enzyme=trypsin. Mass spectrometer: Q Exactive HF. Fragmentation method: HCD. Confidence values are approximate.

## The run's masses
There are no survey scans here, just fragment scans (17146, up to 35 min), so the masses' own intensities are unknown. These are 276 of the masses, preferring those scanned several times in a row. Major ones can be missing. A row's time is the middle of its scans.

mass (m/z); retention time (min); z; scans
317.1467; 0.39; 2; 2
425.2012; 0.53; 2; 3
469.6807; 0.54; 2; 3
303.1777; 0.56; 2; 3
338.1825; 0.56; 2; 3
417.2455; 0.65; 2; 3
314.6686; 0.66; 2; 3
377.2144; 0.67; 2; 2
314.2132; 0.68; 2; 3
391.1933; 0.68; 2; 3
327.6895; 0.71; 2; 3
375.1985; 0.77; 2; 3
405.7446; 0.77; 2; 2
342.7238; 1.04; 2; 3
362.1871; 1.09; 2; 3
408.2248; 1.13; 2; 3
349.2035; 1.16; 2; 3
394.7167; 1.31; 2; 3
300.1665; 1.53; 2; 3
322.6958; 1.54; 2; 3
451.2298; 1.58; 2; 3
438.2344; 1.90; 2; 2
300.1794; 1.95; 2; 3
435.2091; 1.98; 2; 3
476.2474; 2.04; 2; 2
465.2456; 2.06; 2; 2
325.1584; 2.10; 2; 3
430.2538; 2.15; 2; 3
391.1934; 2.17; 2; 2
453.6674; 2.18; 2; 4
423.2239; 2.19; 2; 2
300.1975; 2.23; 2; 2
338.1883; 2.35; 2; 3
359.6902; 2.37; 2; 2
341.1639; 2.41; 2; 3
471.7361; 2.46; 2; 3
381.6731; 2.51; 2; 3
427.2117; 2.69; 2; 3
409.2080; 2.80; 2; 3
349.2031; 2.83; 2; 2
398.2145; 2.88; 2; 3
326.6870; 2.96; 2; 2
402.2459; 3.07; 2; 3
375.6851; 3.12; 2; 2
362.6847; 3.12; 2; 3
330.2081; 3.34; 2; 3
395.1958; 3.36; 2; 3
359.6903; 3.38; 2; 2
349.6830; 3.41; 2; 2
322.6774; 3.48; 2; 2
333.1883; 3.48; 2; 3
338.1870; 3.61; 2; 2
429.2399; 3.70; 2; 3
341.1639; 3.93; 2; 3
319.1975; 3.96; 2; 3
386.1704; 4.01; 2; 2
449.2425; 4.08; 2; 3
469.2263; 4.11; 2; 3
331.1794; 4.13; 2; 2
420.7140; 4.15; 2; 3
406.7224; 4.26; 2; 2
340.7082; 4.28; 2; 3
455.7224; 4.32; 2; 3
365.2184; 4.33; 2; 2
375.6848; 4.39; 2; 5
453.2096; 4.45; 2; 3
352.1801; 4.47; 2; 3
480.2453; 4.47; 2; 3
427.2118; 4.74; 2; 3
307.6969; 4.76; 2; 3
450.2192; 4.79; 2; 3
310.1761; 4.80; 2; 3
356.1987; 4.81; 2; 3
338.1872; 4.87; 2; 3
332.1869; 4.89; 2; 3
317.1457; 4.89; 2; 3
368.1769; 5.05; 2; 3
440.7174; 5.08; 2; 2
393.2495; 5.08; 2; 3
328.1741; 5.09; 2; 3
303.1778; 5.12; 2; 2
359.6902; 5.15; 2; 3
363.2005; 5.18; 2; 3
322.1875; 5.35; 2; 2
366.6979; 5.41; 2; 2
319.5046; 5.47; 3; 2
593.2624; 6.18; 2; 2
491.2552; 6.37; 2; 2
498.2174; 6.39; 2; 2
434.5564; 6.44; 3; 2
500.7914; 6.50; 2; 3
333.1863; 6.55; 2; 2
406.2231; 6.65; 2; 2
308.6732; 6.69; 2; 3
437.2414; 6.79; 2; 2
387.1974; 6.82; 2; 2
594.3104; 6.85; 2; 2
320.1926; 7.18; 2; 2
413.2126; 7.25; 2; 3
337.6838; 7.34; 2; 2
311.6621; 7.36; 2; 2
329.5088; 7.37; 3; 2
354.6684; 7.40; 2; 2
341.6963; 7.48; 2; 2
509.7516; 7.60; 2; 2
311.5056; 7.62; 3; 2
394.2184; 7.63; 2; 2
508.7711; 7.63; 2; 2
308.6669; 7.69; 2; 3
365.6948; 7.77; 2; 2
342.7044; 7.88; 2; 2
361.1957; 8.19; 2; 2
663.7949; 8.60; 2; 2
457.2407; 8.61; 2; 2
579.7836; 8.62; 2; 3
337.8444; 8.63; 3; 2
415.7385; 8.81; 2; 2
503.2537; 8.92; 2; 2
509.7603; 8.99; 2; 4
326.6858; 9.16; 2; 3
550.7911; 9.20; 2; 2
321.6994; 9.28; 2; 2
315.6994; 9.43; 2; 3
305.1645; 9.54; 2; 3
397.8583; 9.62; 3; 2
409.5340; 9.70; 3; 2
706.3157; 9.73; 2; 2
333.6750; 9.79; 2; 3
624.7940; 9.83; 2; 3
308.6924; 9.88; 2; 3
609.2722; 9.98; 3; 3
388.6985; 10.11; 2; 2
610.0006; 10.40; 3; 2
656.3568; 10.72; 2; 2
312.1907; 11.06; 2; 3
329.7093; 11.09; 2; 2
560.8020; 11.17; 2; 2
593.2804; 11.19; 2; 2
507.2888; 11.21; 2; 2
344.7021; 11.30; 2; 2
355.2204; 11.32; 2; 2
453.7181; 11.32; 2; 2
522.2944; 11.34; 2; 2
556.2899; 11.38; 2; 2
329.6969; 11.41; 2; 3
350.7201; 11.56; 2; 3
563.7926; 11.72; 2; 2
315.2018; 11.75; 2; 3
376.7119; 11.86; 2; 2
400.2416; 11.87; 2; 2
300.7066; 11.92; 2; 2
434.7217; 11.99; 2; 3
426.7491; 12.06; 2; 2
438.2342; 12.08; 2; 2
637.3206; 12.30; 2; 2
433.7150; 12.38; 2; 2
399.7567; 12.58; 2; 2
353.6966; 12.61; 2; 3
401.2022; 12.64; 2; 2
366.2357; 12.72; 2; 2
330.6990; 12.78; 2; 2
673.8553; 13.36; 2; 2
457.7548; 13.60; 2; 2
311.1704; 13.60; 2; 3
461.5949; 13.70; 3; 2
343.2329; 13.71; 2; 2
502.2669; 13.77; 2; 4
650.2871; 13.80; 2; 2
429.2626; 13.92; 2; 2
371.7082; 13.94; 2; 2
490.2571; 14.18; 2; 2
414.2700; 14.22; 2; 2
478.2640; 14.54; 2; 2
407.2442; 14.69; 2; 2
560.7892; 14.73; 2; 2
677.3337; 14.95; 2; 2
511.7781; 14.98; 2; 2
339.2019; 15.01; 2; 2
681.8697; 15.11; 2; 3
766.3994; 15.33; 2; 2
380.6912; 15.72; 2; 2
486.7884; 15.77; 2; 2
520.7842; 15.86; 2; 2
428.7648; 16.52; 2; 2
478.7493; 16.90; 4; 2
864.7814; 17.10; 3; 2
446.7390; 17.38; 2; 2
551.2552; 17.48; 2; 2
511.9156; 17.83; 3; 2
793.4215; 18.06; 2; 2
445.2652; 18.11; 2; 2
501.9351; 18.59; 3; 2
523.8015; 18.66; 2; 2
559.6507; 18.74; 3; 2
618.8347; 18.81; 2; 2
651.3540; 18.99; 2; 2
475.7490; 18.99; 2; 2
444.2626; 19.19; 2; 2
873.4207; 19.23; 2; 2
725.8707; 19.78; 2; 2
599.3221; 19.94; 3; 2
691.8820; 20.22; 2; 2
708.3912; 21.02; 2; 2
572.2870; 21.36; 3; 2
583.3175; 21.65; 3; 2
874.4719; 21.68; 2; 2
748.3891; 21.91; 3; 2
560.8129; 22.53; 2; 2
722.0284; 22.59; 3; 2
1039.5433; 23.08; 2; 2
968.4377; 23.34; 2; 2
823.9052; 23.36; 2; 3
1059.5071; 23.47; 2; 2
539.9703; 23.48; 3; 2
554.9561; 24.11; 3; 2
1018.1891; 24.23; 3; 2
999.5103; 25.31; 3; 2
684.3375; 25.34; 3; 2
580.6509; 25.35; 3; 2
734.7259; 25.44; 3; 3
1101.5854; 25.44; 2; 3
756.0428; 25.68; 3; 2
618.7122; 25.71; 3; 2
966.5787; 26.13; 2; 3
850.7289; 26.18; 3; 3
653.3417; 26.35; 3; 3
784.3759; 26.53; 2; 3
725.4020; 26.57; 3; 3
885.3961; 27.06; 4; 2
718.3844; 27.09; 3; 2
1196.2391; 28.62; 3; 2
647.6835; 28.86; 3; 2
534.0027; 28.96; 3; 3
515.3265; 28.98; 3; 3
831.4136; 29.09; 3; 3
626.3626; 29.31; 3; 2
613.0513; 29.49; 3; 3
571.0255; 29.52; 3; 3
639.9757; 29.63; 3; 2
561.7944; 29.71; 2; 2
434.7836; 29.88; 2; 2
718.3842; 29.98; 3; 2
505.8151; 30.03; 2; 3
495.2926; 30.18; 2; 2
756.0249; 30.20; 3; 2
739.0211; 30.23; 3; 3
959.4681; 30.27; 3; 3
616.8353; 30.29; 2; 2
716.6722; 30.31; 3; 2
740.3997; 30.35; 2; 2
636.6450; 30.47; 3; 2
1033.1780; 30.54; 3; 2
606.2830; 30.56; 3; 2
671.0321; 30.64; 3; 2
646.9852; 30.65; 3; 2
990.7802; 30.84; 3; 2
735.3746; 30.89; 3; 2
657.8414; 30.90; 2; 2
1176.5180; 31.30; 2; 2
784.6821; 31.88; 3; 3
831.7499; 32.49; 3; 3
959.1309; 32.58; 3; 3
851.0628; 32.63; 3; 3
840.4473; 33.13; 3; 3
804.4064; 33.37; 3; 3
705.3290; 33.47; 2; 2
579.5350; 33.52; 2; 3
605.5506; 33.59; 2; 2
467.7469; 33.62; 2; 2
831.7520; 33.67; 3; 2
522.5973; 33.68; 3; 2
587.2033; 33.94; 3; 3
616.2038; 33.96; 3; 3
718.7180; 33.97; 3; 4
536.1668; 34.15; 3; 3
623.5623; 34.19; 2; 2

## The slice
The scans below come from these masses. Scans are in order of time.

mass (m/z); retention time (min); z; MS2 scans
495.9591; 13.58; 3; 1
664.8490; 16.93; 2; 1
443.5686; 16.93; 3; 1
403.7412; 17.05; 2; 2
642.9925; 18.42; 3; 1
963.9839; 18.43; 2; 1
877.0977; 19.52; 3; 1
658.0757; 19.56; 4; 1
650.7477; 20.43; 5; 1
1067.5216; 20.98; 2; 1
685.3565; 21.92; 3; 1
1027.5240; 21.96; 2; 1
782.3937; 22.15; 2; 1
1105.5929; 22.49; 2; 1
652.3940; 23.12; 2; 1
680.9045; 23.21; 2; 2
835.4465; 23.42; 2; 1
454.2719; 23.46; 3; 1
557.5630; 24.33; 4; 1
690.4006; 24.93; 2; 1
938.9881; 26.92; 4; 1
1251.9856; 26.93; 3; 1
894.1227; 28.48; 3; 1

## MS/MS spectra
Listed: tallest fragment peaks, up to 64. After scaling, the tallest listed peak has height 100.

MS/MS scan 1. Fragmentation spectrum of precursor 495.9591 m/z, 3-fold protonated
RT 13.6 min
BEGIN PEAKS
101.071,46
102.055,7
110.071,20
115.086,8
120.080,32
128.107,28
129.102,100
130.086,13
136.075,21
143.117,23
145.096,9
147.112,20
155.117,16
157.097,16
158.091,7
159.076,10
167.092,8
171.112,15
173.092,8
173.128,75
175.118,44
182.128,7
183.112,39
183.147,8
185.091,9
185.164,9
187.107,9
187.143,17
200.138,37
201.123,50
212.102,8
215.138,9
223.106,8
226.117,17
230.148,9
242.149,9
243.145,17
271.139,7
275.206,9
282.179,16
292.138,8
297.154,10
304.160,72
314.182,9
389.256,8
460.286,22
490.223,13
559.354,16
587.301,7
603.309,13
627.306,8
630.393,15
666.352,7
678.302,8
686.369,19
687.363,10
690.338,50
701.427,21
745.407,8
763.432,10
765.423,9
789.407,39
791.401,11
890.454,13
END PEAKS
Assigned peaks: 147.11 -> y_1 +K, 275.21 -> y_2 +K, 460.29 -> y_4 +AN, 559.35 -> y_5 +V, 630.39 -> y_6 +A, 701.43 -> y_7 +A, 215.14 -> b_2 +IT, 587.30 -> b_5 +KED, 686.37 -> b_6 +V, 129.10 -> y_1-H2O, 130.09 -> y_1-NH3, 187.14 -> a_2, 102.06 -> Imm-E
Proposed sequence: ITKEDVVAAVANKK [0.90]
Further peaks fit a co-eluting peptide: VTVSLADER, 2+, precursor 495.26. Ions: 175.12 -> y_1, 201.12 -> b_2, 304.16 -> y_2, 490.22 -> y_4, 603.31 -> y_5, 690.34 -> y_6, 789.41 -> y_7, 890.45 -> y_8

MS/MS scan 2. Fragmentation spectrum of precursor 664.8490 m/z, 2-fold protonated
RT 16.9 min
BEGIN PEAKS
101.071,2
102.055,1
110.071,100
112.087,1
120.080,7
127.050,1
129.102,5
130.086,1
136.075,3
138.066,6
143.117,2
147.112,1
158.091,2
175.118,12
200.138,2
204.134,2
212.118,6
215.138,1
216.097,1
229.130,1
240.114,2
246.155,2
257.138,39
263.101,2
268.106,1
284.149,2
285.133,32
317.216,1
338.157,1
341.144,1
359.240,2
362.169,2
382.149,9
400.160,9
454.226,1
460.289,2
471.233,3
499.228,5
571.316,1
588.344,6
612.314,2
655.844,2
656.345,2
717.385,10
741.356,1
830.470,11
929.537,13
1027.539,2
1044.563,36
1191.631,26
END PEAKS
Assigned peaks: 175.12 -> y_1 +R, 246.16 -> y_2 +A, 359.24 -> y_3 +L, 460.29 -> y_4 +T, 588.34 -> y_5 +Q, 717.39 -> y_6 +E, 830.47 -> y_7 +I, 929.54 -> y_8 +V, 1044.56 -> y_9 +D, 1191.63 -> y_10 +F, 285.13 -> b_2 +HF, 400.16 -> b_3 +D, 499.23 -> b_4 +V, 612.31 -> b_5 +I, 741.36 -> b_6 +E, 158.09 -> y_1-NH3, 229.13 -> y_2-NH3, 571.32 -> y_5-NH3, 1027.54 -> y_9-NH3, 382.15 -> b_3-H2O, 257.14 -> a_2, 471.23 -> a_4, 655.84 -> precursor-H2O^2, 215.14 -> TL internal, 263.10 -> FD internal, 362.17 -> FDV internal, 101.07 -> Imm-Q, 102.06 -> Imm-E, 110.07 -> Imm-H, 112.09 -> Imm-R-NH3, 120.08 -> Imm-F, 656.35 -> precursor-H2O^2 iso1
Proposed sequence: HFDVIEQTLAR [0.99]

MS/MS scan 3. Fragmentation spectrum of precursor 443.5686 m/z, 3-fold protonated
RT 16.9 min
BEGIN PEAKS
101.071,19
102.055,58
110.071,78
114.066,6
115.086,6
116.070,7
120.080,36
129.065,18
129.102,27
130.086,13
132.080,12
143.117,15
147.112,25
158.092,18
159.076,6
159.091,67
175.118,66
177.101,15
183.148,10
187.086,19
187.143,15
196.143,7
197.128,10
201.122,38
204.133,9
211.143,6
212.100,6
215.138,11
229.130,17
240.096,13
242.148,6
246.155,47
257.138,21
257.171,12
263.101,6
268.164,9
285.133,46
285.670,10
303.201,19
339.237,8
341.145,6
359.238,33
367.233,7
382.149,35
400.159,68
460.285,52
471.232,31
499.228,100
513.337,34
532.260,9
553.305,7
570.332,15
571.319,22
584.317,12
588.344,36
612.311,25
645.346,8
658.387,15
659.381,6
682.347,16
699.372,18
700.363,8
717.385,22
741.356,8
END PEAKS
The same neutral mass as scan 2, at another charge and at about the same time. The peaks in common include scan 2's b_5, b_6, y_1, y_2, y_3, y_4, y_5 and y_6.
Assigned peaks: 175.12 -> y_1 +R, 246.16 -> y_2 +A, 359.24 -> y_3 +L, 460.29 -> y_4 +T, 588.34 -> y_5 +Q, 717.39 -> y_6 +E, 285.13 -> b_2 +HF, 400.16 -> b_3 +D, 499.23 -> b_4 +V, 612.31 -> b_5 +I, 741.36 -> b_6 +E, 158.09 -> y_1-NH3, 229.13 -> y_2-NH3, 570.33 -> y_5-H2O, 571.32 -> y_5-NH3, 285.67 -> y_5-H2O^2, 699.37 -> y_6-H2O, 700.36 -> y_6-NH3, 382.15 -> b_3-H2O, 257.14 -> a_2, 471.23 -> a_4, 584.32 -> a_5, 187.14 -> TL-CO internal, 197.13 -> TL-H2O internal, 215.14 -> TL internal, 263.10 -> FD internal, 101.07 -> Imm-Q, 102.06 -> Imm-E, 110.07 -> Imm-H, 120.08 -> Imm-F
Proposed sequence: HFDVIEQTLAR [0.99]

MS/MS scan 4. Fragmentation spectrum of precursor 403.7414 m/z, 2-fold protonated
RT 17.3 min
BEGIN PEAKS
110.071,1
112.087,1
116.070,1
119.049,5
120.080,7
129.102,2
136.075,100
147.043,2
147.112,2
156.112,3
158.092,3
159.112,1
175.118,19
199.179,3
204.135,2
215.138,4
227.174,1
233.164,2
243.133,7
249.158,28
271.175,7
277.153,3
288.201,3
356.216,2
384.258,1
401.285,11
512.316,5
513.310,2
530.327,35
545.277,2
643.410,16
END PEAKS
Assigned peaks: 147.11 -> y_1 +K, 204.14 -> y_2 +G, 129.10 -> y_1-H2O, 120.08 -> Imm-F
Proposed sequence: LSVFGVGK [0.60]

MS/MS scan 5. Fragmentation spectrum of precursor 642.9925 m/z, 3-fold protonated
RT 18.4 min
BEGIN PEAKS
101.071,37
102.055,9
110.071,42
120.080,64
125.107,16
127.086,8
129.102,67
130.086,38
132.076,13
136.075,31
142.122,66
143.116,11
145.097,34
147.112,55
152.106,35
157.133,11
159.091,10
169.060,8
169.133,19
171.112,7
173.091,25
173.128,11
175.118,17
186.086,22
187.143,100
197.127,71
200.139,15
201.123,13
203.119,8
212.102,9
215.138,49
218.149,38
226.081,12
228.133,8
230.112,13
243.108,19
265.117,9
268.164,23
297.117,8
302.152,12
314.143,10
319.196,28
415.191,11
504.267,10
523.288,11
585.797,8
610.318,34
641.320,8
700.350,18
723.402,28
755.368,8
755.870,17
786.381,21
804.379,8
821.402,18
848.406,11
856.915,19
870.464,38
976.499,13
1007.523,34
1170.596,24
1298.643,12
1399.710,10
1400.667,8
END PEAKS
Assigned peaks: 147.11 -> y_1 +K, 218.15 -> y_2 +A, 319.20 -> y_3 +T, 523.29 -> y_5 +GF, 610.32 -> y_6 +S, 723.40 -> y_7 +L, 870.46 -> y_8 +F, 1007.52 -> y_9 +H, 504.27 -> y_9^2, 1170.60 -> y_10 +Y, 585.80 -> y_10^2, 1298.64 -> y_11 +Q, 1399.71 -> y_12 +T, 700.35 -> y_12^2, 821.40 -> y_14^2 +NQ, 856.92 -> y_15^2 +A, 215.14 -> b_2 +LT, 129.10 -> y_1-H2O, 130.09 -> y_1-NH3, 200.14 -> y_2-H2O, 201.12 -> y_2-NH3, 641.32 -> y_11-NH3^2, 755.37 -> y_13-H2O^2, 755.87 -> y_13-NH3^2, 848.41 -> y_15-NH3^2, 197.13 -> b_2-H2O, 268.16 -> b_3-H2O, 187.14 -> a_2, 145.10 -> TA-CO internal, 173.09 -> TA internal, 186.09 -> AN internal, 212.10 -> QT-H2O internal, 230.11 -> QT internal, 243.11 -> NQ internal, 314.14 -> ANQ internal, 415.19 -> TANQ internal, 101.07 -> Imm-Q, 110.07 -> Imm-H, 120.08 -> Imm-F, 136.08 -> Imm-Y
Proposed sequence: LTANQTQYHFLSGFTAK [0.99]

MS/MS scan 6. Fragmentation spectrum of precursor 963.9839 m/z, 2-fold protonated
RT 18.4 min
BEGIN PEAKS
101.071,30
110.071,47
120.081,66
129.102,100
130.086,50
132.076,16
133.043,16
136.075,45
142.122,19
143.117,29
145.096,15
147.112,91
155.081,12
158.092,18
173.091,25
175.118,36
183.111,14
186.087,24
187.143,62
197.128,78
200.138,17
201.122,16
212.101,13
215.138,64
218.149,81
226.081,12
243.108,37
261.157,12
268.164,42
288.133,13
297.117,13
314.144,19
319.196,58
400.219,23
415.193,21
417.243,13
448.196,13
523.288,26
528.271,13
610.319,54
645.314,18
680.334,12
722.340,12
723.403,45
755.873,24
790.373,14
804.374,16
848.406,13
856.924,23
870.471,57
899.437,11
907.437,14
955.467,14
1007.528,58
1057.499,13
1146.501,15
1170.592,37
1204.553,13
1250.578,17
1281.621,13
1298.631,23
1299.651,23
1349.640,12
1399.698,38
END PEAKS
The same neutral mass as scan 5, at another charge and at about the same time. Recurring here: that scan's y_6, y_7, y_8, y_9, y_10, y_11, y_12 and y_15^2.
Assigned peaks: 147.11 -> y_1 +K, 218.15 -> y_2 +A, 319.20 -> y_3 +T, 523.29 -> y_5 +GF, 610.32 -> y_6 +S, 723.40 -> y_7 +L, 870.47 -> y_8 +F, 1007.53 -> y_9 +H, 1170.59 -> y_10 +Y, 1298.63 -> y_11 +Q, 1399.70 -> y_12 +T, 856.92 -> y_15^2 +ANQ, 907.44 -> y_16^2 +T, 215.14 -> b_2 +LT, 400.22 -> b_4 +AN, 528.27 -> b_5 +Q, 1057.50 -> b_9, 1204.55 -> b_10 +F, 129.10 -> y_1-H2O, 130.09 -> y_1-NH3, 200.14 -> y_2-H2O, 201.12 -> y_2-NH3, 1281.62 -> y_11-NH3, 755.87 -> y_13-NH3^2, 848.41 -> y_15-NH3^2, 197.13 -> b_2-H2O, 268.16 -> b_3-H2O, 1299.65 -> b_11-H2O, 722.34 -> b_13-H2O^2, 187.14 -> a_2, 955.47 -> precursor-NH3^2, 145.10 -> TA-CO internal, 155.08 -> TA-H2O internal, 158.09 -> AN-CO internal, 173.09 -> TA internal, 186.09 -> AN internal, 243.11 -> NQ internal, 261.16 -> FL internal, 314.14 -> ANQ internal, 415.19 -> TANQ internal, 448.20 -> YHF internal, 101.07 -> Imm-Q, 110.07 -> Imm-H, 120.08 -> Imm-F, 136.08 -> Imm-Y
Proposed sequence: LTANQTQYHFLSGFTAK [0.99]

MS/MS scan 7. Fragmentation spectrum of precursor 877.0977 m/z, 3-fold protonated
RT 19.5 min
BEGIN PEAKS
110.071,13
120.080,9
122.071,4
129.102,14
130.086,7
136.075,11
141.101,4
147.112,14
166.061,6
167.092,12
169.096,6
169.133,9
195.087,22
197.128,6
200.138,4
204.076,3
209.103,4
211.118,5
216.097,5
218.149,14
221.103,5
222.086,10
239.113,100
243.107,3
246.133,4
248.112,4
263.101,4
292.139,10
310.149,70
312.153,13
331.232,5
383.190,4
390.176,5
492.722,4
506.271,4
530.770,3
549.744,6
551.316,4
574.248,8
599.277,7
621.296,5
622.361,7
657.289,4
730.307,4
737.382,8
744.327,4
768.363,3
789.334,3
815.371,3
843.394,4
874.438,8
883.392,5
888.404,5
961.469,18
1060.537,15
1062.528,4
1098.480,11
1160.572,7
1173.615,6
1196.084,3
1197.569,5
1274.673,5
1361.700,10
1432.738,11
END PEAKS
Assigned peaks: 147.11 -> y_1 +K, 218.15 -> y_2 +A, 331.23 -> y_3 +I, 551.32 -> y_5 +GY, 737.38 -> y_7 +DA, 874.44 -> y_8 +H, 961.47 -> y_9 +S, 1060.54 -> y_10 +V, 530.77 -> y_10^2, 1173.62 -> y_11 +I, 1274.67 -> y_12 +T, 1361.70 -> y_13 +S, 1432.74 -> y_14 +A, 1160.57 -> y_22^2, 1196.08 -> y_23^2 +A, 239.11 -> b_2 +TH, 310.15 -> b_3 +A, 506.27 -> b_5 +PV, 621.30 -> b_6 +D, 768.36 -> b_7 +F, 883.39 -> b_8 +D, 492.72 -> b_9^2 +T, 1098.48 -> b_10 +N, 549.74 -> b_10^2, 599.28 -> b_11^2 +V, 129.10 -> y_1-H2O, 130.09 -> y_1-NH3, 200.14 -> y_2-H2O, 221.10 -> b_2-H2O, 292.14 -> b_3-H2O, 211.12 -> a_2, 141.10 -> AP-CO internal, 169.10 -> AP internal, 169.13 -> PV-CO internal, 197.13 -> PV internal, 209.10 -> HA internal, 216.10 -> TN internal, 263.10 -> DF internal, 312.15 -> PVD internal, 383.19 -> APVD internal, 574.25 -> PVDFD internal, 110.07 -> Imm-H, 120.08 -> Imm-F, 136.08 -> Imm-Y
Proposed sequence: THAPVDFDTNVASTIVSHDAGYIAK [0.99]

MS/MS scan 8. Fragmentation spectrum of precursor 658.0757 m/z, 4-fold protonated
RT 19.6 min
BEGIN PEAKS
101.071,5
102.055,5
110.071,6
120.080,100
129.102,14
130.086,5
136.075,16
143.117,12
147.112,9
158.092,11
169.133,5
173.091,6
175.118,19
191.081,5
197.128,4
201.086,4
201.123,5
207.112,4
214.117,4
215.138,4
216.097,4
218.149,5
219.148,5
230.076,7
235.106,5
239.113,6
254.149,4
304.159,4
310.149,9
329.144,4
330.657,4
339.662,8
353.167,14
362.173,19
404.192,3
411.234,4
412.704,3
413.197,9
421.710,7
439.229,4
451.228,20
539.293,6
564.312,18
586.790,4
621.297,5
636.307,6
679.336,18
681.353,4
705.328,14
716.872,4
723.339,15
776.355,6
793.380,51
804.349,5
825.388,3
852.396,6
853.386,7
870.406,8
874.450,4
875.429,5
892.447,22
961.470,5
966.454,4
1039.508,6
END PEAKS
The same neutral mass as scan 7, at another charge and at about the same time. The peaks in common include that scan's b_2, b_3, b_6, y_1, y_2 and y_9.
Assigned peaks: 147.11 -> y_1 +K, 218.15 -> y_2 +A, 961.47 -> y_9, 681.35 -> y_13^2, 716.87 -> y_14^2 +A, 239.11 -> b_2 +TH, 310.15 -> b_3 +A, 621.30 -> b_6 +PVD, 129.10 -> y_1-H2O, 130.09 -> y_1-NH3, 201.12 -> y_2-NH3, 110.07 -> Imm-H, 120.08 -> Imm-F, 136.08 -> Imm-Y
Proposed sequence: THAPVDFDTNVASTIVSHDAGYIAK [0.90]

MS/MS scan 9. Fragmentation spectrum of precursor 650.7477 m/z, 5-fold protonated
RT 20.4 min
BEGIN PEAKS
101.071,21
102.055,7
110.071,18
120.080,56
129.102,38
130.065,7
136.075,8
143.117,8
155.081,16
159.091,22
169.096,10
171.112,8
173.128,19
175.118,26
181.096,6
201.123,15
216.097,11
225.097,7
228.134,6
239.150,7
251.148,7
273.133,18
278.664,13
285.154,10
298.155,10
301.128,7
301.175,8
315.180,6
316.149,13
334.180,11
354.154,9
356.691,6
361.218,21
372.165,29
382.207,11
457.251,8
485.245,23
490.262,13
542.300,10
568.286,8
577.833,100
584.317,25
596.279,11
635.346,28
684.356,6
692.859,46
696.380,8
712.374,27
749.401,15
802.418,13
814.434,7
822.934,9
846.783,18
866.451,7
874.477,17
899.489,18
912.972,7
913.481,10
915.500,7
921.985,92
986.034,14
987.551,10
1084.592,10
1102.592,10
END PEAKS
Assigned peaks: 175.12 -> y_1 +R, 361.22 -> y_3 +SV, 490.26 -> y_4 +E, 899.49 -> y_8, 577.83 -> y_10^2 +VR, 635.35 -> y_11^2 +D, 692.86 -> y_12^2 +D, 749.40 -> y_13^2 +I, 822.93 -> y_14^2 +F, 921.99 -> y_16^2 +PT, 986.03 -> y_17^2 +K, 814.43 -> y_21^3, 846.78 -> y_22^3 +P, 372.17 -> b_3 +FSH, 485.25 -> b_4 +L, 584.32 -> b_5 +V, 712.37 -> b_6 +Q, 356.69 -> b_6^2, 866.45 -> b_8 +PG, 912.97 -> y_16-H2O^2, 354.15 -> b_3-H2O, 457.25 -> a_4, 143.12 -> GL-CO internal, 155.08 -> PG internal, 171.11 -> GL internal, 225.10 -> SH internal, 228.13 -> VQ internal, 251.15 -> HL internal, 273.13 -> NW-CO internal, 285.15 -> GLN internal, 301.13 -> NW internal, 315.18 -> WK internal, 316.15 -> VES internal, 382.21 -> VQPG internal, 568.29 -> PGLNW internal, 696.38 -> PGLNWK internal, 101.07 -> Imm-Q, 102.06 -> Imm-E, 110.07 -> Imm-H, 120.08 -> Imm-F, 159.09 -> Imm-W, 913.48 -> y_16-H2O^2 iso1
Proposed sequence: FSHLVQPGLNWKPTFIDDVRPVNVESVR [0.99]

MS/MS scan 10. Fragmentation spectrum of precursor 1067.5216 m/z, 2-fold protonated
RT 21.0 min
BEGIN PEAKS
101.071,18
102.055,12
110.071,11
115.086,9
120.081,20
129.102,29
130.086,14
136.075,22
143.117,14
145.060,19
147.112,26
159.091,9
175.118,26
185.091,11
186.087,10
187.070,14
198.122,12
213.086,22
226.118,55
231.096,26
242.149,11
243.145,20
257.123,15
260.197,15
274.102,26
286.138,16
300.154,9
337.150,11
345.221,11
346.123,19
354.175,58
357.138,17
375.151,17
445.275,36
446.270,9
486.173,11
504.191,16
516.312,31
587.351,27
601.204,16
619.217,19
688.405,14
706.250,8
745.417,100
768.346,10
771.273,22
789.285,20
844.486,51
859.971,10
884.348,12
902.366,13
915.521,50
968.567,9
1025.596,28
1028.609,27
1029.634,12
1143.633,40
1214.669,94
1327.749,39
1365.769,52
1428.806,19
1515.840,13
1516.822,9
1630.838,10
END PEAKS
Assigned peaks: 147.11 -> y_1 +K, 260.20 -> y_2 +I, 445.28 -> y_4 +GQ, 516.31 -> y_5 +A, 587.35 -> y_6 +A, 688.41 -> y_7 +T, 745.42 -> y_8 +G, 844.49 -> y_9 +V, 915.52 -> y_10 +A, 1028.61 -> y_11 +L, 1143.63 -> y_12 +D, 1214.67 -> y_13 +A, 1327.75 -> y_14 +I, 1428.81 -> y_15 +T, 1515.84 -> y_16 +S, 1630.84 -> y_17 +D, 145.06 -> b_2 +SG, 274.10 -> b_3 +E, 375.15 -> b_4 +T, 504.19 -> b_5 +E, 619.22 -> b_6 +D, 706.25 -> b_7 +S, 129.10 -> y_1-H2O, 130.09 -> y_1-NH3, 357.14 -> b_4-H2O, 601.20 -> b_6-H2O, 789.29 -> b_8-H2O, 902.37 -> b_9-H2O, 186.09 -> GQ internal, 187.07 -> GE internal, 213.09 -> ET-H2O internal, 231.10 -> ET internal, 242.15 -> QI internal, 257.12 -> AGQ internal, 300.15 -> IAD internal, 346.12 -> TED internal, 101.07 -> Imm-Q, 102.06 -> Imm-E
Proposed sequence: SGETEDSTIADLAVGTAAGQIK [0.99]

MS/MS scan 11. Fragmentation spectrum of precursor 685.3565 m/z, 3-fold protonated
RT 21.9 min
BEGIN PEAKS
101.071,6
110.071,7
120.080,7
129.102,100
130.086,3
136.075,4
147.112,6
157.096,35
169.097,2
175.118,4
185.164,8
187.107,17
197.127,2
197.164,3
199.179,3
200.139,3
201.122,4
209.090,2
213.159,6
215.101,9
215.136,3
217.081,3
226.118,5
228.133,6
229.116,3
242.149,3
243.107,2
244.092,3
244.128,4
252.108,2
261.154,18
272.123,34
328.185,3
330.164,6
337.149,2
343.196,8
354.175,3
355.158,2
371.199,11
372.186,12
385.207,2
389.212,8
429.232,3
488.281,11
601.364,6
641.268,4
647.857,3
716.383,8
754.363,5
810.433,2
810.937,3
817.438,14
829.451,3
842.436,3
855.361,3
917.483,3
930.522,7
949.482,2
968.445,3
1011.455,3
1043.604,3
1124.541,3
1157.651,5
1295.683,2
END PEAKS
Assigned peaks: 147.11 -> y_1 +K, 261.15 -> y_2 +N, 389.21 -> y_3 +Q, 488.28 -> y_4 +V, 601.36 -> y_5 +I, 817.44 -> y_7 +TD, 930.52 -> y_8 +L, 1043.60 -> y_9 +L, 1157.65 -> y_10 +N, 647.86 -> y_11^2 +H, 842.44 -> y_14^2 +LEM[+15.9949], 949.48 -> y_16^2 +DV, 157.10 -> b_2 +GV, 272.12 -> b_3 +D, 1011.46 -> b_9, 1124.54 -> b_10 +L, 130.09 -> y_1-NH3, 372.19 -> y_3-NH3, 810.43 -> y_14-CH4SO^2, 917.48 -> y_16-CH4SO^2, 129.10 -> a_2, 244.13 -> a_3, 185.16 -> VL-CO internal, 187.11 -> VD-CO internal, 197.13 -> LT-H2O internal, 200.14 -> NL-CO internal, 201.12 -> DI-CO internal, 213.16 -> VL internal, 215.10 -> VD internal, 215.14 -> LT internal, 217.08 -> TD internal, 228.13 -> NL internal, 229.12 -> DI internal, 243.11 -> QN internal, 252.11 -> HN internal, 328.19 -> DVL internal, 330.16 -> LTD internal, 429.23 -> TDIV internal, 101.07 -> Imm-Q, 110.07 -> Imm-H, 810.94 -> y_14-CH4SO^2 iso1
Proposed sequence: GVDVLEM[+15.9949]HNLLTDIVQNK [0.99]

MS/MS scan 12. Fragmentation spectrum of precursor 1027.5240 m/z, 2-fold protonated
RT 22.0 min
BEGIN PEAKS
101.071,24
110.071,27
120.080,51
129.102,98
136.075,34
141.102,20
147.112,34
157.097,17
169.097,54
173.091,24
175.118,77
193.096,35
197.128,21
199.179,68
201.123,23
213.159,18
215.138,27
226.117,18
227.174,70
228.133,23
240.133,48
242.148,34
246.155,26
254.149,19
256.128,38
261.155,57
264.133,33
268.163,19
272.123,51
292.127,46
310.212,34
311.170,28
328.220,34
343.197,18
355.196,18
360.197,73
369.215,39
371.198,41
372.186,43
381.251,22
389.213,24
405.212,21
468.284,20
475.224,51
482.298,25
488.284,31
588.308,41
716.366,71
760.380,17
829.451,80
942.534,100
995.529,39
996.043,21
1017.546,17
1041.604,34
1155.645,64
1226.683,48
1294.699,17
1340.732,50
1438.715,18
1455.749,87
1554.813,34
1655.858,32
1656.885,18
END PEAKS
Same neutral mass as scan 11, in a different charge state and at about the same time. Shared peaks include scan 11's b_2, b_3, y_1, y_2, y_3 and y_4.
Assigned peaks: 147.11 -> y_1 +K, 261.16 -> y_2 +N, 389.21 -> y_3 +Q, 488.28 -> y_4 +V, 1294.70 -> y_11, 157.10 -> b_2 +GV, 272.12 -> b_3 +D, 372.19 -> y_3-NH3, 129.10 -> a_2, 995.53 -> precursor-CH4SO^2, 101.07 -> Imm-Q, 110.07 -> Imm-H
Proposed sequence: GVDVLEM[+15.9949]HNLLTDIVQNK [0.90]

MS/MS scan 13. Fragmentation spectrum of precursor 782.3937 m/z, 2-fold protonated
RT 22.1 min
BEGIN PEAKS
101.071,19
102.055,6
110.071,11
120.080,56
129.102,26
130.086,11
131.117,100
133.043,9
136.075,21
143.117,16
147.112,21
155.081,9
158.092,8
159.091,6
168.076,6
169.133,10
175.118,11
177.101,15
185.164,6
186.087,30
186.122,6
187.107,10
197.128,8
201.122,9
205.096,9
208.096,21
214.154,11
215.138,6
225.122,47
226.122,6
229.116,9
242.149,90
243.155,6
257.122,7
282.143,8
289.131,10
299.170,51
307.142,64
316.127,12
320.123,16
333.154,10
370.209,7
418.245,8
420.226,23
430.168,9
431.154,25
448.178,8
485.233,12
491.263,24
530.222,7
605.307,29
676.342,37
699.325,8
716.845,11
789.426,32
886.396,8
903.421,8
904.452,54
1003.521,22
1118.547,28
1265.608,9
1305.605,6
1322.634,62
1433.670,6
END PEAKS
Assigned peaks: 147.11 -> y_1 +K, 307.14 -> y_2 +C[+57.0215], 420.23 -> y_3 +L, 491.26 -> y_4 +A, 605.31 -> y_5 +N, 676.34 -> y_6 +A, 789.43 -> y_7 +L, 904.45 -> y_8 +D, 1003.52 -> y_9 +V, 1118.55 -> y_10 +D, 1265.61 -> y_11 +F, 1322.63 -> y_12 +G, 242.15 -> b_2 +IQ, 299.17 -> b_3 +G, 129.10 -> y_1-H2O, 130.09 -> y_1-NH3, 289.13 -> y_2-H2O, 1305.61 -> y_12-NH3, 1433.67 -> y_13-NH3, 716.85 -> y_13-H2O^2, 225.12 -> b_2-NH3, 282.14 -> b_3-NH3, 214.15 -> a_2, 158.09 -> QG-CO internal, 177.10 -> GF-CO internal, 186.09 -> QG internal, 201.12 -> DL-CO internal, 205.10 -> GF internal, 229.12 -> DL internal, 257.12 -> ANA internal, 320.12 -> GFD internal, 333.15 -> QGF internal, 370.21 -> LANA internal, 448.18 -> QGFD internal, 101.07 -> Imm-Q, 120.08 -> Imm-F, 133.04 -> Imm-C(cam)
Proposed sequence: IQGFDVDLANALC[+57.0215]K [0.99]

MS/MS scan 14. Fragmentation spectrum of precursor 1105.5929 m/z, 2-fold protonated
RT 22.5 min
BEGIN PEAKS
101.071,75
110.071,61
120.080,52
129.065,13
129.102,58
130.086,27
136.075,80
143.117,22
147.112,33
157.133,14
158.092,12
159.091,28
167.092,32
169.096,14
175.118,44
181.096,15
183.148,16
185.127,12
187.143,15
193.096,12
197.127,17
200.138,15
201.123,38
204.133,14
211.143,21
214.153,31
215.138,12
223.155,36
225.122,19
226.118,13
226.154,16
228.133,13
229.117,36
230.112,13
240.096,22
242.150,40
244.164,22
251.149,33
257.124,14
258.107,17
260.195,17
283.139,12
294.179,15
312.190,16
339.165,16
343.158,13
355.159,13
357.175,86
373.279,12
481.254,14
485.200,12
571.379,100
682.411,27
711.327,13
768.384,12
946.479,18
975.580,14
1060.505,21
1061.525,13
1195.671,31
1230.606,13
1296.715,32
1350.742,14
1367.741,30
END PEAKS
Assigned peaks: 147.11 -> y_1 +K, 260.20 -> y_2 +L, 373.28 -> y_3 +L, 571.38 -> y_5 +PT, 975.58 -> y_8 +YIQ, 1195.67 -> y_10 +GY, 229.12 -> b_2 +VE, 357.18 -> b_3 +Q, 129.10 -> y_1-H2O, 130.09 -> y_1-NH3, 682.41 -> y_6-NH3, 339.17 -> b_3-H2O, 201.12 -> a_2, 294.18 -> PTL-H2O internal, 312.19 -> PTL internal, 101.07 -> Imm-Q, 136.08 -> Imm-Y
Proposed sequence: VEQLEGSLASGYYIQPTLLK picked at isotope +1 [0.90]

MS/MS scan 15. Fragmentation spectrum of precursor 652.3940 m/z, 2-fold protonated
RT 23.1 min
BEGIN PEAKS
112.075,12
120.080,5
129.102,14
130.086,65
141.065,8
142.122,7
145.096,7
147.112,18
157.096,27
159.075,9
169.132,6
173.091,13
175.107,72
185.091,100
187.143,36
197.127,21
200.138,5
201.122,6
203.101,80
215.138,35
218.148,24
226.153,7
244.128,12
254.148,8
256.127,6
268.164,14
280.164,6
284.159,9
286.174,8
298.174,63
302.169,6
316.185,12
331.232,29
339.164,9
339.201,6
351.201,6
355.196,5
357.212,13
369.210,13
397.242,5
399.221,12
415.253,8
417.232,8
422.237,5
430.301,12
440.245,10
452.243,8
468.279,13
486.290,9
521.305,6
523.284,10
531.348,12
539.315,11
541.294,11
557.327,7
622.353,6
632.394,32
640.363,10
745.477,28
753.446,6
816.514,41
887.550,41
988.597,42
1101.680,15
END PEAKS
Assigned peaks: 147.11 -> y_1 +K, 218.15 -> y_2 +A, 331.23 -> y_3 +L, 430.30 -> y_4 +V, 531.35 -> y_5 +T, 632.39 -> y_6 +T, 745.48 -> y_7 +I, 816.51 -> y_8 +A, 887.55 -> y_9 +A, 988.60 -> y_10 +T, 1101.68 -> y_11 +L, 203.10 -> b_2 +TT, 316.19 -> b_3 +L, 417.23 -> b_4 +T, 129.10 -> y_1-H2O, 130.09 -> y_1-NH3, 200.14 -> y_2-H2O, 201.12 -> y_2-NH3, 486.29 -> y_10-NH3^2, 185.09 -> b_2-H2O, 298.17 -> b_3-H2O, 399.22 -> b_4-H2O, 541.29 -> b_6-H2O, 175.11 -> a_2, 145.10 -> TA-CO internal, 173.09 -> TA internal, 187.14 -> TL-CO internal, 197.13 -> TL-H2O internal, 215.14 -> TL internal, 244.13 -> TAA internal, 268.16 -> LTA-H2O internal, 284.16 -> TTV-H2O internal, 286.17 -> LTA internal, 302.17 -> TTV internal, 357.21 -> LTAA internal, 415.25 -> ITTV internal
Proposed sequence: TTLTAAITTVLAK [0.99]

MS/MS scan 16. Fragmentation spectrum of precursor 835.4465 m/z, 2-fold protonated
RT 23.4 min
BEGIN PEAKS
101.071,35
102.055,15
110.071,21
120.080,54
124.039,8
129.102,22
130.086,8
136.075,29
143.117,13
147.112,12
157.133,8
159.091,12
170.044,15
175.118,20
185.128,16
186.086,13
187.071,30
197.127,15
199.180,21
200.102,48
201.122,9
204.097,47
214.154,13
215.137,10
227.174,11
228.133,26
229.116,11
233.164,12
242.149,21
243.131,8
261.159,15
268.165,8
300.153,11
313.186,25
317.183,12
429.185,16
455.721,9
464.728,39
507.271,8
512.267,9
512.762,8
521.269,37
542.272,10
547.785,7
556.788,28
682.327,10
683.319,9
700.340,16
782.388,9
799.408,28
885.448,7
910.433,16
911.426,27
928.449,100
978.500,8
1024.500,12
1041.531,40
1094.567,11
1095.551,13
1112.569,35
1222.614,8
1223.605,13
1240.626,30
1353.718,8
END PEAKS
Assigned peaks: 204.10 -> y_2 +NA, 317.18 -> y_3 +I, 429.19 -> b_3 +QYH, 542.27 -> b_4 +L, 700.34 -> b_6 +SA, 799.41 -> b_7 +V, 928.45 -> b_8 +E, 464.73 -> b_8^2, 1041.53 -> b_9 +I, 521.27 -> b_9^2, 1112.57 -> b_10 +A, 556.79 -> b_10^2, 1240.63 -> b_11 +Q, 1353.72 -> b_12 +I, 186.09 -> y_2-H2O, 187.07 -> y_2-NH3, 300.15 -> y_3-NH3, 682.33 -> b_6-H2O, 683.32 -> b_6-NH3, 782.39 -> b_7-NH3, 910.43 -> b_8-H2O, 911.43 -> b_8-NH3, 455.72 -> b_8-H2O^2, 1024.50 -> b_9-NH3, 512.27 -> b_9-H2O^2, 512.76 -> b_9-NH3^2, 1094.57 -> b_10-H2O, 1095.55 -> b_10-NH3, 547.79 -> b_10-H2O^2, 1222.61 -> b_11-H2O, 1223.61 -> b_11-NH3, 101.07 -> a_1, 157.13 -> IA-CO internal, 185.13 -> IA internal, 199.18 -> II-CO internal, 200.10 -> AQ internal, 201.12 -> LS internal, 214.15 -> QI-CO internal, 215.14 -> EI-CO internal, 227.17 -> II internal, 228.13 -> IN internal, 229.12 -> VE internal, 242.15 -> QI internal, 243.13 -> EI internal, 313.19 -> IAQ internal, 102.06 -> Imm-E, 110.07 -> Imm-H, 136.08 -> Imm-Y
Proposed sequence: QYHLSAVEIAQIINA [0.99]

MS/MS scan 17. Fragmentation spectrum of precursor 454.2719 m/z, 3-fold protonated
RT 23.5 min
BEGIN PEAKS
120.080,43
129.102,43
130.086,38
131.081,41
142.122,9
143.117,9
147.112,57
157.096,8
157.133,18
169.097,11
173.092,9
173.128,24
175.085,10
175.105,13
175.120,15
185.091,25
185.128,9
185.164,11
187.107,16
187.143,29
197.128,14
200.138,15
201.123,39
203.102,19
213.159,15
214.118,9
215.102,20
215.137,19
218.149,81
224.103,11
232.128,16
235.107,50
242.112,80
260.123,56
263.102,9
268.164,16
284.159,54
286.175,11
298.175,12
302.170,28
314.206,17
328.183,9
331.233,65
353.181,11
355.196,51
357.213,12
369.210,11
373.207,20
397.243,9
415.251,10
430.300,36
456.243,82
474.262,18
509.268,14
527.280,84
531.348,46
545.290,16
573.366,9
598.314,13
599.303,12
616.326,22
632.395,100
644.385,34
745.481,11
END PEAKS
Compared with scan 15, the neutral mass is about 57.02 Da heavier. Shared peaks include that scan's y_1, y_2, y_3, y_4, y_5, y_6 and y_7. Moved by the same mass: that scan's b_2 to 260.12, b_3 to 373.21.
Assigned peaks: 147.11 -> y_1 +K, 218.15 -> y_2 +A, 331.23 -> y_3 +L, 430.30 -> y_4 +V, 531.35 -> y_5 +T, 632.40 -> y_6 +T, 745.48 -> y_7 +I, 260.12 -> b_2 +[+57.0215]-TT, 373.21 -> b_3 +L, 545.29 -> b_5 +TA, 616.33 -> b_6 +A, 129.10 -> y_1-H2O, 130.09 -> y_1-NH3, 200.14 -> y_2-H2O, 201.12 -> y_2-NH3, 314.21 -> y_3-NH3, 242.11 -> b_2-H2O, 355.20 -> b_3-H2O, 456.24 -> b_4-H2O, 527.28 -> b_5-H2O, 598.31 -> b_6-H2O, 131.08 -> a_1, 232.13 -> a_2, 157.13 -> AI-CO internal, 173.09 -> TA internal, 185.09 -> TT-H2O internal, 185.13 -> AI internal, 185.16 -> VL-CO internal, 187.14 -> TL-CO internal, 197.13 -> TL-H2O internal, 203.10 -> TT internal, 213.16 -> VL internal, 215.14 -> TL internal, 268.16 -> LTA-H2O internal, 284.16 -> TTV-H2O internal, 286.18 -> LTA internal, 302.17 -> TTV internal, 357.21 -> LTAA internal, 415.25 -> ITTV internal
Proposed sequence: [+57.0215]-TTLTAAITTVLAK [0.75]

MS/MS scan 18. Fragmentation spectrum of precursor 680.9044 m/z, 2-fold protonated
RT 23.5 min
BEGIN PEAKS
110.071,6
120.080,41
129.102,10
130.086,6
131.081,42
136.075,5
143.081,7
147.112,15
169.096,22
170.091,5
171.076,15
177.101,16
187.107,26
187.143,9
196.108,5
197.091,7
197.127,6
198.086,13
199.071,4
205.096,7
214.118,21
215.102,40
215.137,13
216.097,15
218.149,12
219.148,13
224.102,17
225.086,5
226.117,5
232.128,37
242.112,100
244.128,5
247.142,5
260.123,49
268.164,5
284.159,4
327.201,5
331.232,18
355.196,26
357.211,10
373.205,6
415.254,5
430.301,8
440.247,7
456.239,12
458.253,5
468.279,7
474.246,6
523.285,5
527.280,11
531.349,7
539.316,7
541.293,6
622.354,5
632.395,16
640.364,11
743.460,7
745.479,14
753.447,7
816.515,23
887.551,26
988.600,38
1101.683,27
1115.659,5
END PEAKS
Against scan 15, the neutral mass is about 57.02 Da heavier. Recurring here: that scan's y_4, y_5, y_6, y_7, y_8, y_9, y_10 and y_11. Shifted by that mass: that scan's b_2 to 260.12, b_3 to 373.21.
Assigned peaks: 147.11 -> y_1 +K, 218.15 -> y_2 +A, 331.23 -> y_3 +L, 430.30 -> y_4 +V, 531.35 -> y_5 +T, 632.40 -> y_6 +T, 745.48 -> y_7 +I, 816.52 -> y_8 +A, 887.55 -> y_9 +A, 988.60 -> y_10 +T, 1101.68 -> y_11 +L, 260.12 -> b_2 +[+57.0215]-TT, 373.21 -> b_3 +L, 129.10 -> y_1-H2O, 130.09 -> y_1-NH3, 242.11 -> b_2-H2O, 355.20 -> b_3-H2O, 456.24 -> b_4-H2O, 527.28 -> b_5-H2O, 131.08 -> a_1, 232.13 -> a_2, 143.08 -> AA internal, 187.14 -> TL-CO internal, 197.13 -> TL-H2O internal, 215.14 -> TL internal, 226.12 -> TAA-H2O internal, 244.13 -> TAA internal, 357.21 -> LTAA internal, 415.25 -> ITTV internal
Proposed sequence: [+57.0215]-TTLTAAITTVLAK [0.65]

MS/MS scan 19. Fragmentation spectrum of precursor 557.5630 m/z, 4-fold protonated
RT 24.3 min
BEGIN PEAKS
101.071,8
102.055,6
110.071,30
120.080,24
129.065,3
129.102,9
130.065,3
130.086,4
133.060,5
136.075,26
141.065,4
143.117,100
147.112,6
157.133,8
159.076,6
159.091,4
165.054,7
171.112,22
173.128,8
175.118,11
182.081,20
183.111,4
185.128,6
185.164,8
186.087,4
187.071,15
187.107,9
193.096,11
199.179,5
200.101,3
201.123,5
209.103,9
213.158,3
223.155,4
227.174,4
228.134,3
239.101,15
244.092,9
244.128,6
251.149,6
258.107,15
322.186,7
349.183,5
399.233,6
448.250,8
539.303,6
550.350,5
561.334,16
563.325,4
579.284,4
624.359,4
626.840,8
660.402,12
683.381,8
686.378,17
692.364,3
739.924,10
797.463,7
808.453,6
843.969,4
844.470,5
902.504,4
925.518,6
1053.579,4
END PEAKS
Assigned peaks: 175.12 -> y_1 +R, 349.18 -> y_3 +SS, 448.25 -> y_4 +V, 561.33 -> y_5 +I, 660.40 -> y_6 +V, 797.46 -> y_7 +H, 399.23 -> y_7^2, 925.52 -> y_9 +GA, 1053.58 -> y_10 +Q, 626.84 -> y_12^2 +AQ, 683.38 -> y_13^2 +L, 739.92 -> y_14^2 +L, 808.45 -> y_15^2 +H, 539.30 -> y_15^3, 843.97 -> y_16^2 +A, 624.36 -> y_18^3 +AI, 686.38 -> y_20^3 +GE, 171.11 -> b_2 +GI, 228.13 -> b_3 +G, 844.47 -> b_9-H2O, 143.12 -> a_2, 129.07 -> GA internal, 157.13 -> AI-CO internal, 159.08 -> GE-CO internal, 185.13 -> AI internal, 185.16 -> VI-CO internal, 186.09 -> QG internal, 187.07 -> GE internal, 187.11 -> VS internal, 199.18 -> LL-CO internal, 200.10 -> AQ internal, 209.10 -> AH internal, 213.16 -> VI internal, 223.16 -> HL-CO internal, 227.17 -> LL internal, 251.15 -> HL internal, 258.11 -> GEA internal, 322.19 -> IAH internal, 101.07 -> Imm-Q, 102.06 -> Imm-E, 110.07 -> Imm-H
Proposed sequence: GIGEAIAHLLAQQGAHVIVSSR [0.99]

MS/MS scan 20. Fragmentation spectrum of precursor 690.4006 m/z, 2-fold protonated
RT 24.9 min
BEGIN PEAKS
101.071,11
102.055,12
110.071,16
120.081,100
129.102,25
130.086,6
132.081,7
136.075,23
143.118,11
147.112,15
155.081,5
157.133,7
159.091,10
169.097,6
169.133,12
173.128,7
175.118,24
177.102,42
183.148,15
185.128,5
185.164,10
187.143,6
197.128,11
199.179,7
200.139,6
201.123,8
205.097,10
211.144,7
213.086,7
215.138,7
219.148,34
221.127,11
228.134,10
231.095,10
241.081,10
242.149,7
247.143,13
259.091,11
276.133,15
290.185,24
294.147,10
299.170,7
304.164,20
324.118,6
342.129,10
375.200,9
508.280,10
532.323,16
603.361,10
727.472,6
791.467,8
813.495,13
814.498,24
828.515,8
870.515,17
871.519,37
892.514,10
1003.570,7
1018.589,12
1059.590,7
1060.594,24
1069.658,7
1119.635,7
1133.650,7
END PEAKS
Assigned peaks: 147.11 -> y_1 +K, 294.15 -> y_2 +M[+15.9949], 508.28 -> y_4 +TL, 791.47 -> y_7 +GLL, 892.51 -> y_8 +T, 1133.65 -> y_11 +GAL, 247.14 -> b_2 +VF, 304.16 -> b_3 +G, 375.20 -> b_4 +A, 129.10 -> y_1-H2O, 130.09 -> y_1-NH3, 727.47 -> y_7-CH4SO, 828.52 -> y_8-CH4SO, 1069.66 -> y_11-CH4SO, 219.15 -> a_2, 242.15 -> GAL internal, 276.13 -> FGA internal, 120.08 -> Imm-F
Proposed sequence: VFGALTGLLTLM[+15.9949]K [0.99]
Further peaks fit a co-eluting peptide: EETFGPLAPLFR, 2+, precursor 688.86. Ions: 175.12 -> y_1, 259.09 -> b_2, 532.32 -> y_4, 603.36 -> y_5, 813.50 -> y_7, 870.52 -> y_8

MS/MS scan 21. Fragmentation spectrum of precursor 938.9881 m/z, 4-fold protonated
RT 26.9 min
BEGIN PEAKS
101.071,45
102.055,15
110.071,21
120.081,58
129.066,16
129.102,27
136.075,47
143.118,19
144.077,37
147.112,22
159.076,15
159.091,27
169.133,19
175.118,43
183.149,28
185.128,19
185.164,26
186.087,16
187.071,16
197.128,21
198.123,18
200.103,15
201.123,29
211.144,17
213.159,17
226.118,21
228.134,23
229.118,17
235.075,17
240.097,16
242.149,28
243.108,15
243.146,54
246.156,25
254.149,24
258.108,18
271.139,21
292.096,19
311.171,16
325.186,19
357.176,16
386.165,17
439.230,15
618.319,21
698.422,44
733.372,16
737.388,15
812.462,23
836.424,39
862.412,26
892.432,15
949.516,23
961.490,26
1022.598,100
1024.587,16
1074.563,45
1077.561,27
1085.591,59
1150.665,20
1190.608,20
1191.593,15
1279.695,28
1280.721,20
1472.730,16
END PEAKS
Assigned peaks: 175.12 -> y_1 +R, 246.16 -> y_2 +A, 698.42 -> y_6, 812.46 -> y_7 +N, 1022.60 -> y_9 +PL, 1150.67 -> y_10 +Q, 1279.70 -> y_11 +E, 185.13 -> b_2 +AI, 836.42 -> b_8, 949.52 -> b_9 +L, 1077.56 -> b_10 +Q, 325.19 -> PLN internal, 357.18 -> VQE internal, 386.17 -> EAQG internal, 101.07 -> Imm-Q, 102.06 -> Imm-E, 110.07 -> Imm-H, 159.09 -> Imm-W
Proposed sequence: AIDHSLAQLQVGEEAQGWVQEAIEQPLNPELIAR [0.90]

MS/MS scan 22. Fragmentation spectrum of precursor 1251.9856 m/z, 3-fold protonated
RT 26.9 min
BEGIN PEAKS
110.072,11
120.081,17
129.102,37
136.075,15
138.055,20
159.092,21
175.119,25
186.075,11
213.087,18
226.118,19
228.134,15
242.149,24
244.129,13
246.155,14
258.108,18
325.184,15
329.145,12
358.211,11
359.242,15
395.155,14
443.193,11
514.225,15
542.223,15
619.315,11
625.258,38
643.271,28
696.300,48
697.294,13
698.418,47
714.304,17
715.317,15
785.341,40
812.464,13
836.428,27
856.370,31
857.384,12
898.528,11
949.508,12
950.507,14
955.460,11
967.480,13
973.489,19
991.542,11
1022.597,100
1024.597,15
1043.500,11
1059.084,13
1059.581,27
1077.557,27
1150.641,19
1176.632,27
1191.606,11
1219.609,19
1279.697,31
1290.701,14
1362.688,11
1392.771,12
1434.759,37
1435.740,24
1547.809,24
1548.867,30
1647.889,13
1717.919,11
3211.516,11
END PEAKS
Assigned peaks: 175.12 -> y_1 +R, 246.16 -> y_2 +A, 359.24 -> y_3 +I, 698.42 -> y_6 +PEL, 812.46 -> y_7 +N, 1022.60 -> y_9 +PL, 1150.64 -> y_10 +Q, 1279.70 -> y_11 +E, 1392.77 -> y_12 +I, 836.43 -> b_8, 949.51 -> b_9 +L, 1077.56 -> b_10 +Q, 1176.63 -> b_11 +V, 1362.69 -> b_13 +GE, 967.48 -> b_18^2, 619.32 -> b_6-H2O, 325.18 -> PLN internal, 329.15 -> EAQ internal, 110.07 -> Imm-H, 159.09 -> Imm-W, 950.51 -> b_9 iso1
Proposed sequence: AIDHSLAQLQVGEEAQGWVQEAIEQPLNPELIAR picked at isotope +1 [0.90]

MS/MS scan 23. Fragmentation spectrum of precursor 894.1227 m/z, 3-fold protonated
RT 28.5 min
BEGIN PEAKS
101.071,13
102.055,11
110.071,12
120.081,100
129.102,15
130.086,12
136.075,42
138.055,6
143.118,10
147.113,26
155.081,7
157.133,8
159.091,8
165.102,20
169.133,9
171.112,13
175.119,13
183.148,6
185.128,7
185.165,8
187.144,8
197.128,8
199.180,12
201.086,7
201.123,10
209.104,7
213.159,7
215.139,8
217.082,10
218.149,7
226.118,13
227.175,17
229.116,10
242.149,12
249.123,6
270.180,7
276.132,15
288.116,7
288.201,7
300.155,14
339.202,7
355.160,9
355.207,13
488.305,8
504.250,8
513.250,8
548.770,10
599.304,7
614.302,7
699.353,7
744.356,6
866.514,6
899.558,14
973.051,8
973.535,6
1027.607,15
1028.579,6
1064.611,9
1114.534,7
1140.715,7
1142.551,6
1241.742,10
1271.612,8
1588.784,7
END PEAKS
Assigned peaks: none made
Proposed sequence: unassigned

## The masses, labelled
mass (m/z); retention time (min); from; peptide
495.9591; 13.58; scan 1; ITKEDVVAAVANKK
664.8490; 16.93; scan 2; HFDVIEQTLAR
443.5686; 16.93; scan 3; HFDVIEQTLAR
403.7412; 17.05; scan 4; LSVFGVGK (uncertain)
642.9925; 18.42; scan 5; LTANQTQYHFLSGFTAK
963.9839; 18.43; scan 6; LTANQTQYHFLSGFTAK
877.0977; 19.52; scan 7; THAPVDFDTNVASTIVSHDAGYIAK
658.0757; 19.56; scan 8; THAPVDFDTNVASTIVSHDAGYIAK
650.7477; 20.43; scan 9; FSHLVQPGLNWKPTFIDDVRPVNVESVR
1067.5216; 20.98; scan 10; SGETEDSTIADLAVGTAAGQIK
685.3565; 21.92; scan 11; GVDVLEM[+15.9949]HNLLTDIVQNK
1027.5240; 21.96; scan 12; GVDVLEM[+15.9949]HNLLTDIVQNK
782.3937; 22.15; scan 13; IQGFDVDLANALC[+57.0215]K
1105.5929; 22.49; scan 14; VEQLEGSLASGYYIQPTLLK picked at isotope +1
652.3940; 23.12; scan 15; TTLTAAITTVLAK
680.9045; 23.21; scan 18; [+57.0215]-TTLTAAITTVLAK (uncertain)
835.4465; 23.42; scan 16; QYHLSAVEIAQIINA
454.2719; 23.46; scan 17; [+57.0215]-TTLTAAITTVLAK (uncertain)
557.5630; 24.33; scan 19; GIGEAIAHLLAQQGAHVIVSSR
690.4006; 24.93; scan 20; VFGALTGLLTLM[+15.9949]K
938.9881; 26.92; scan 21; AIDHSLAQLQVGEEAQGWVQEAIEQPLNPELIAR
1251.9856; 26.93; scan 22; AIDHSLAQLQVGEEAQGWVQEAIEQPLNPELIAR picked at isotope +1
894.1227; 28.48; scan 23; unassigned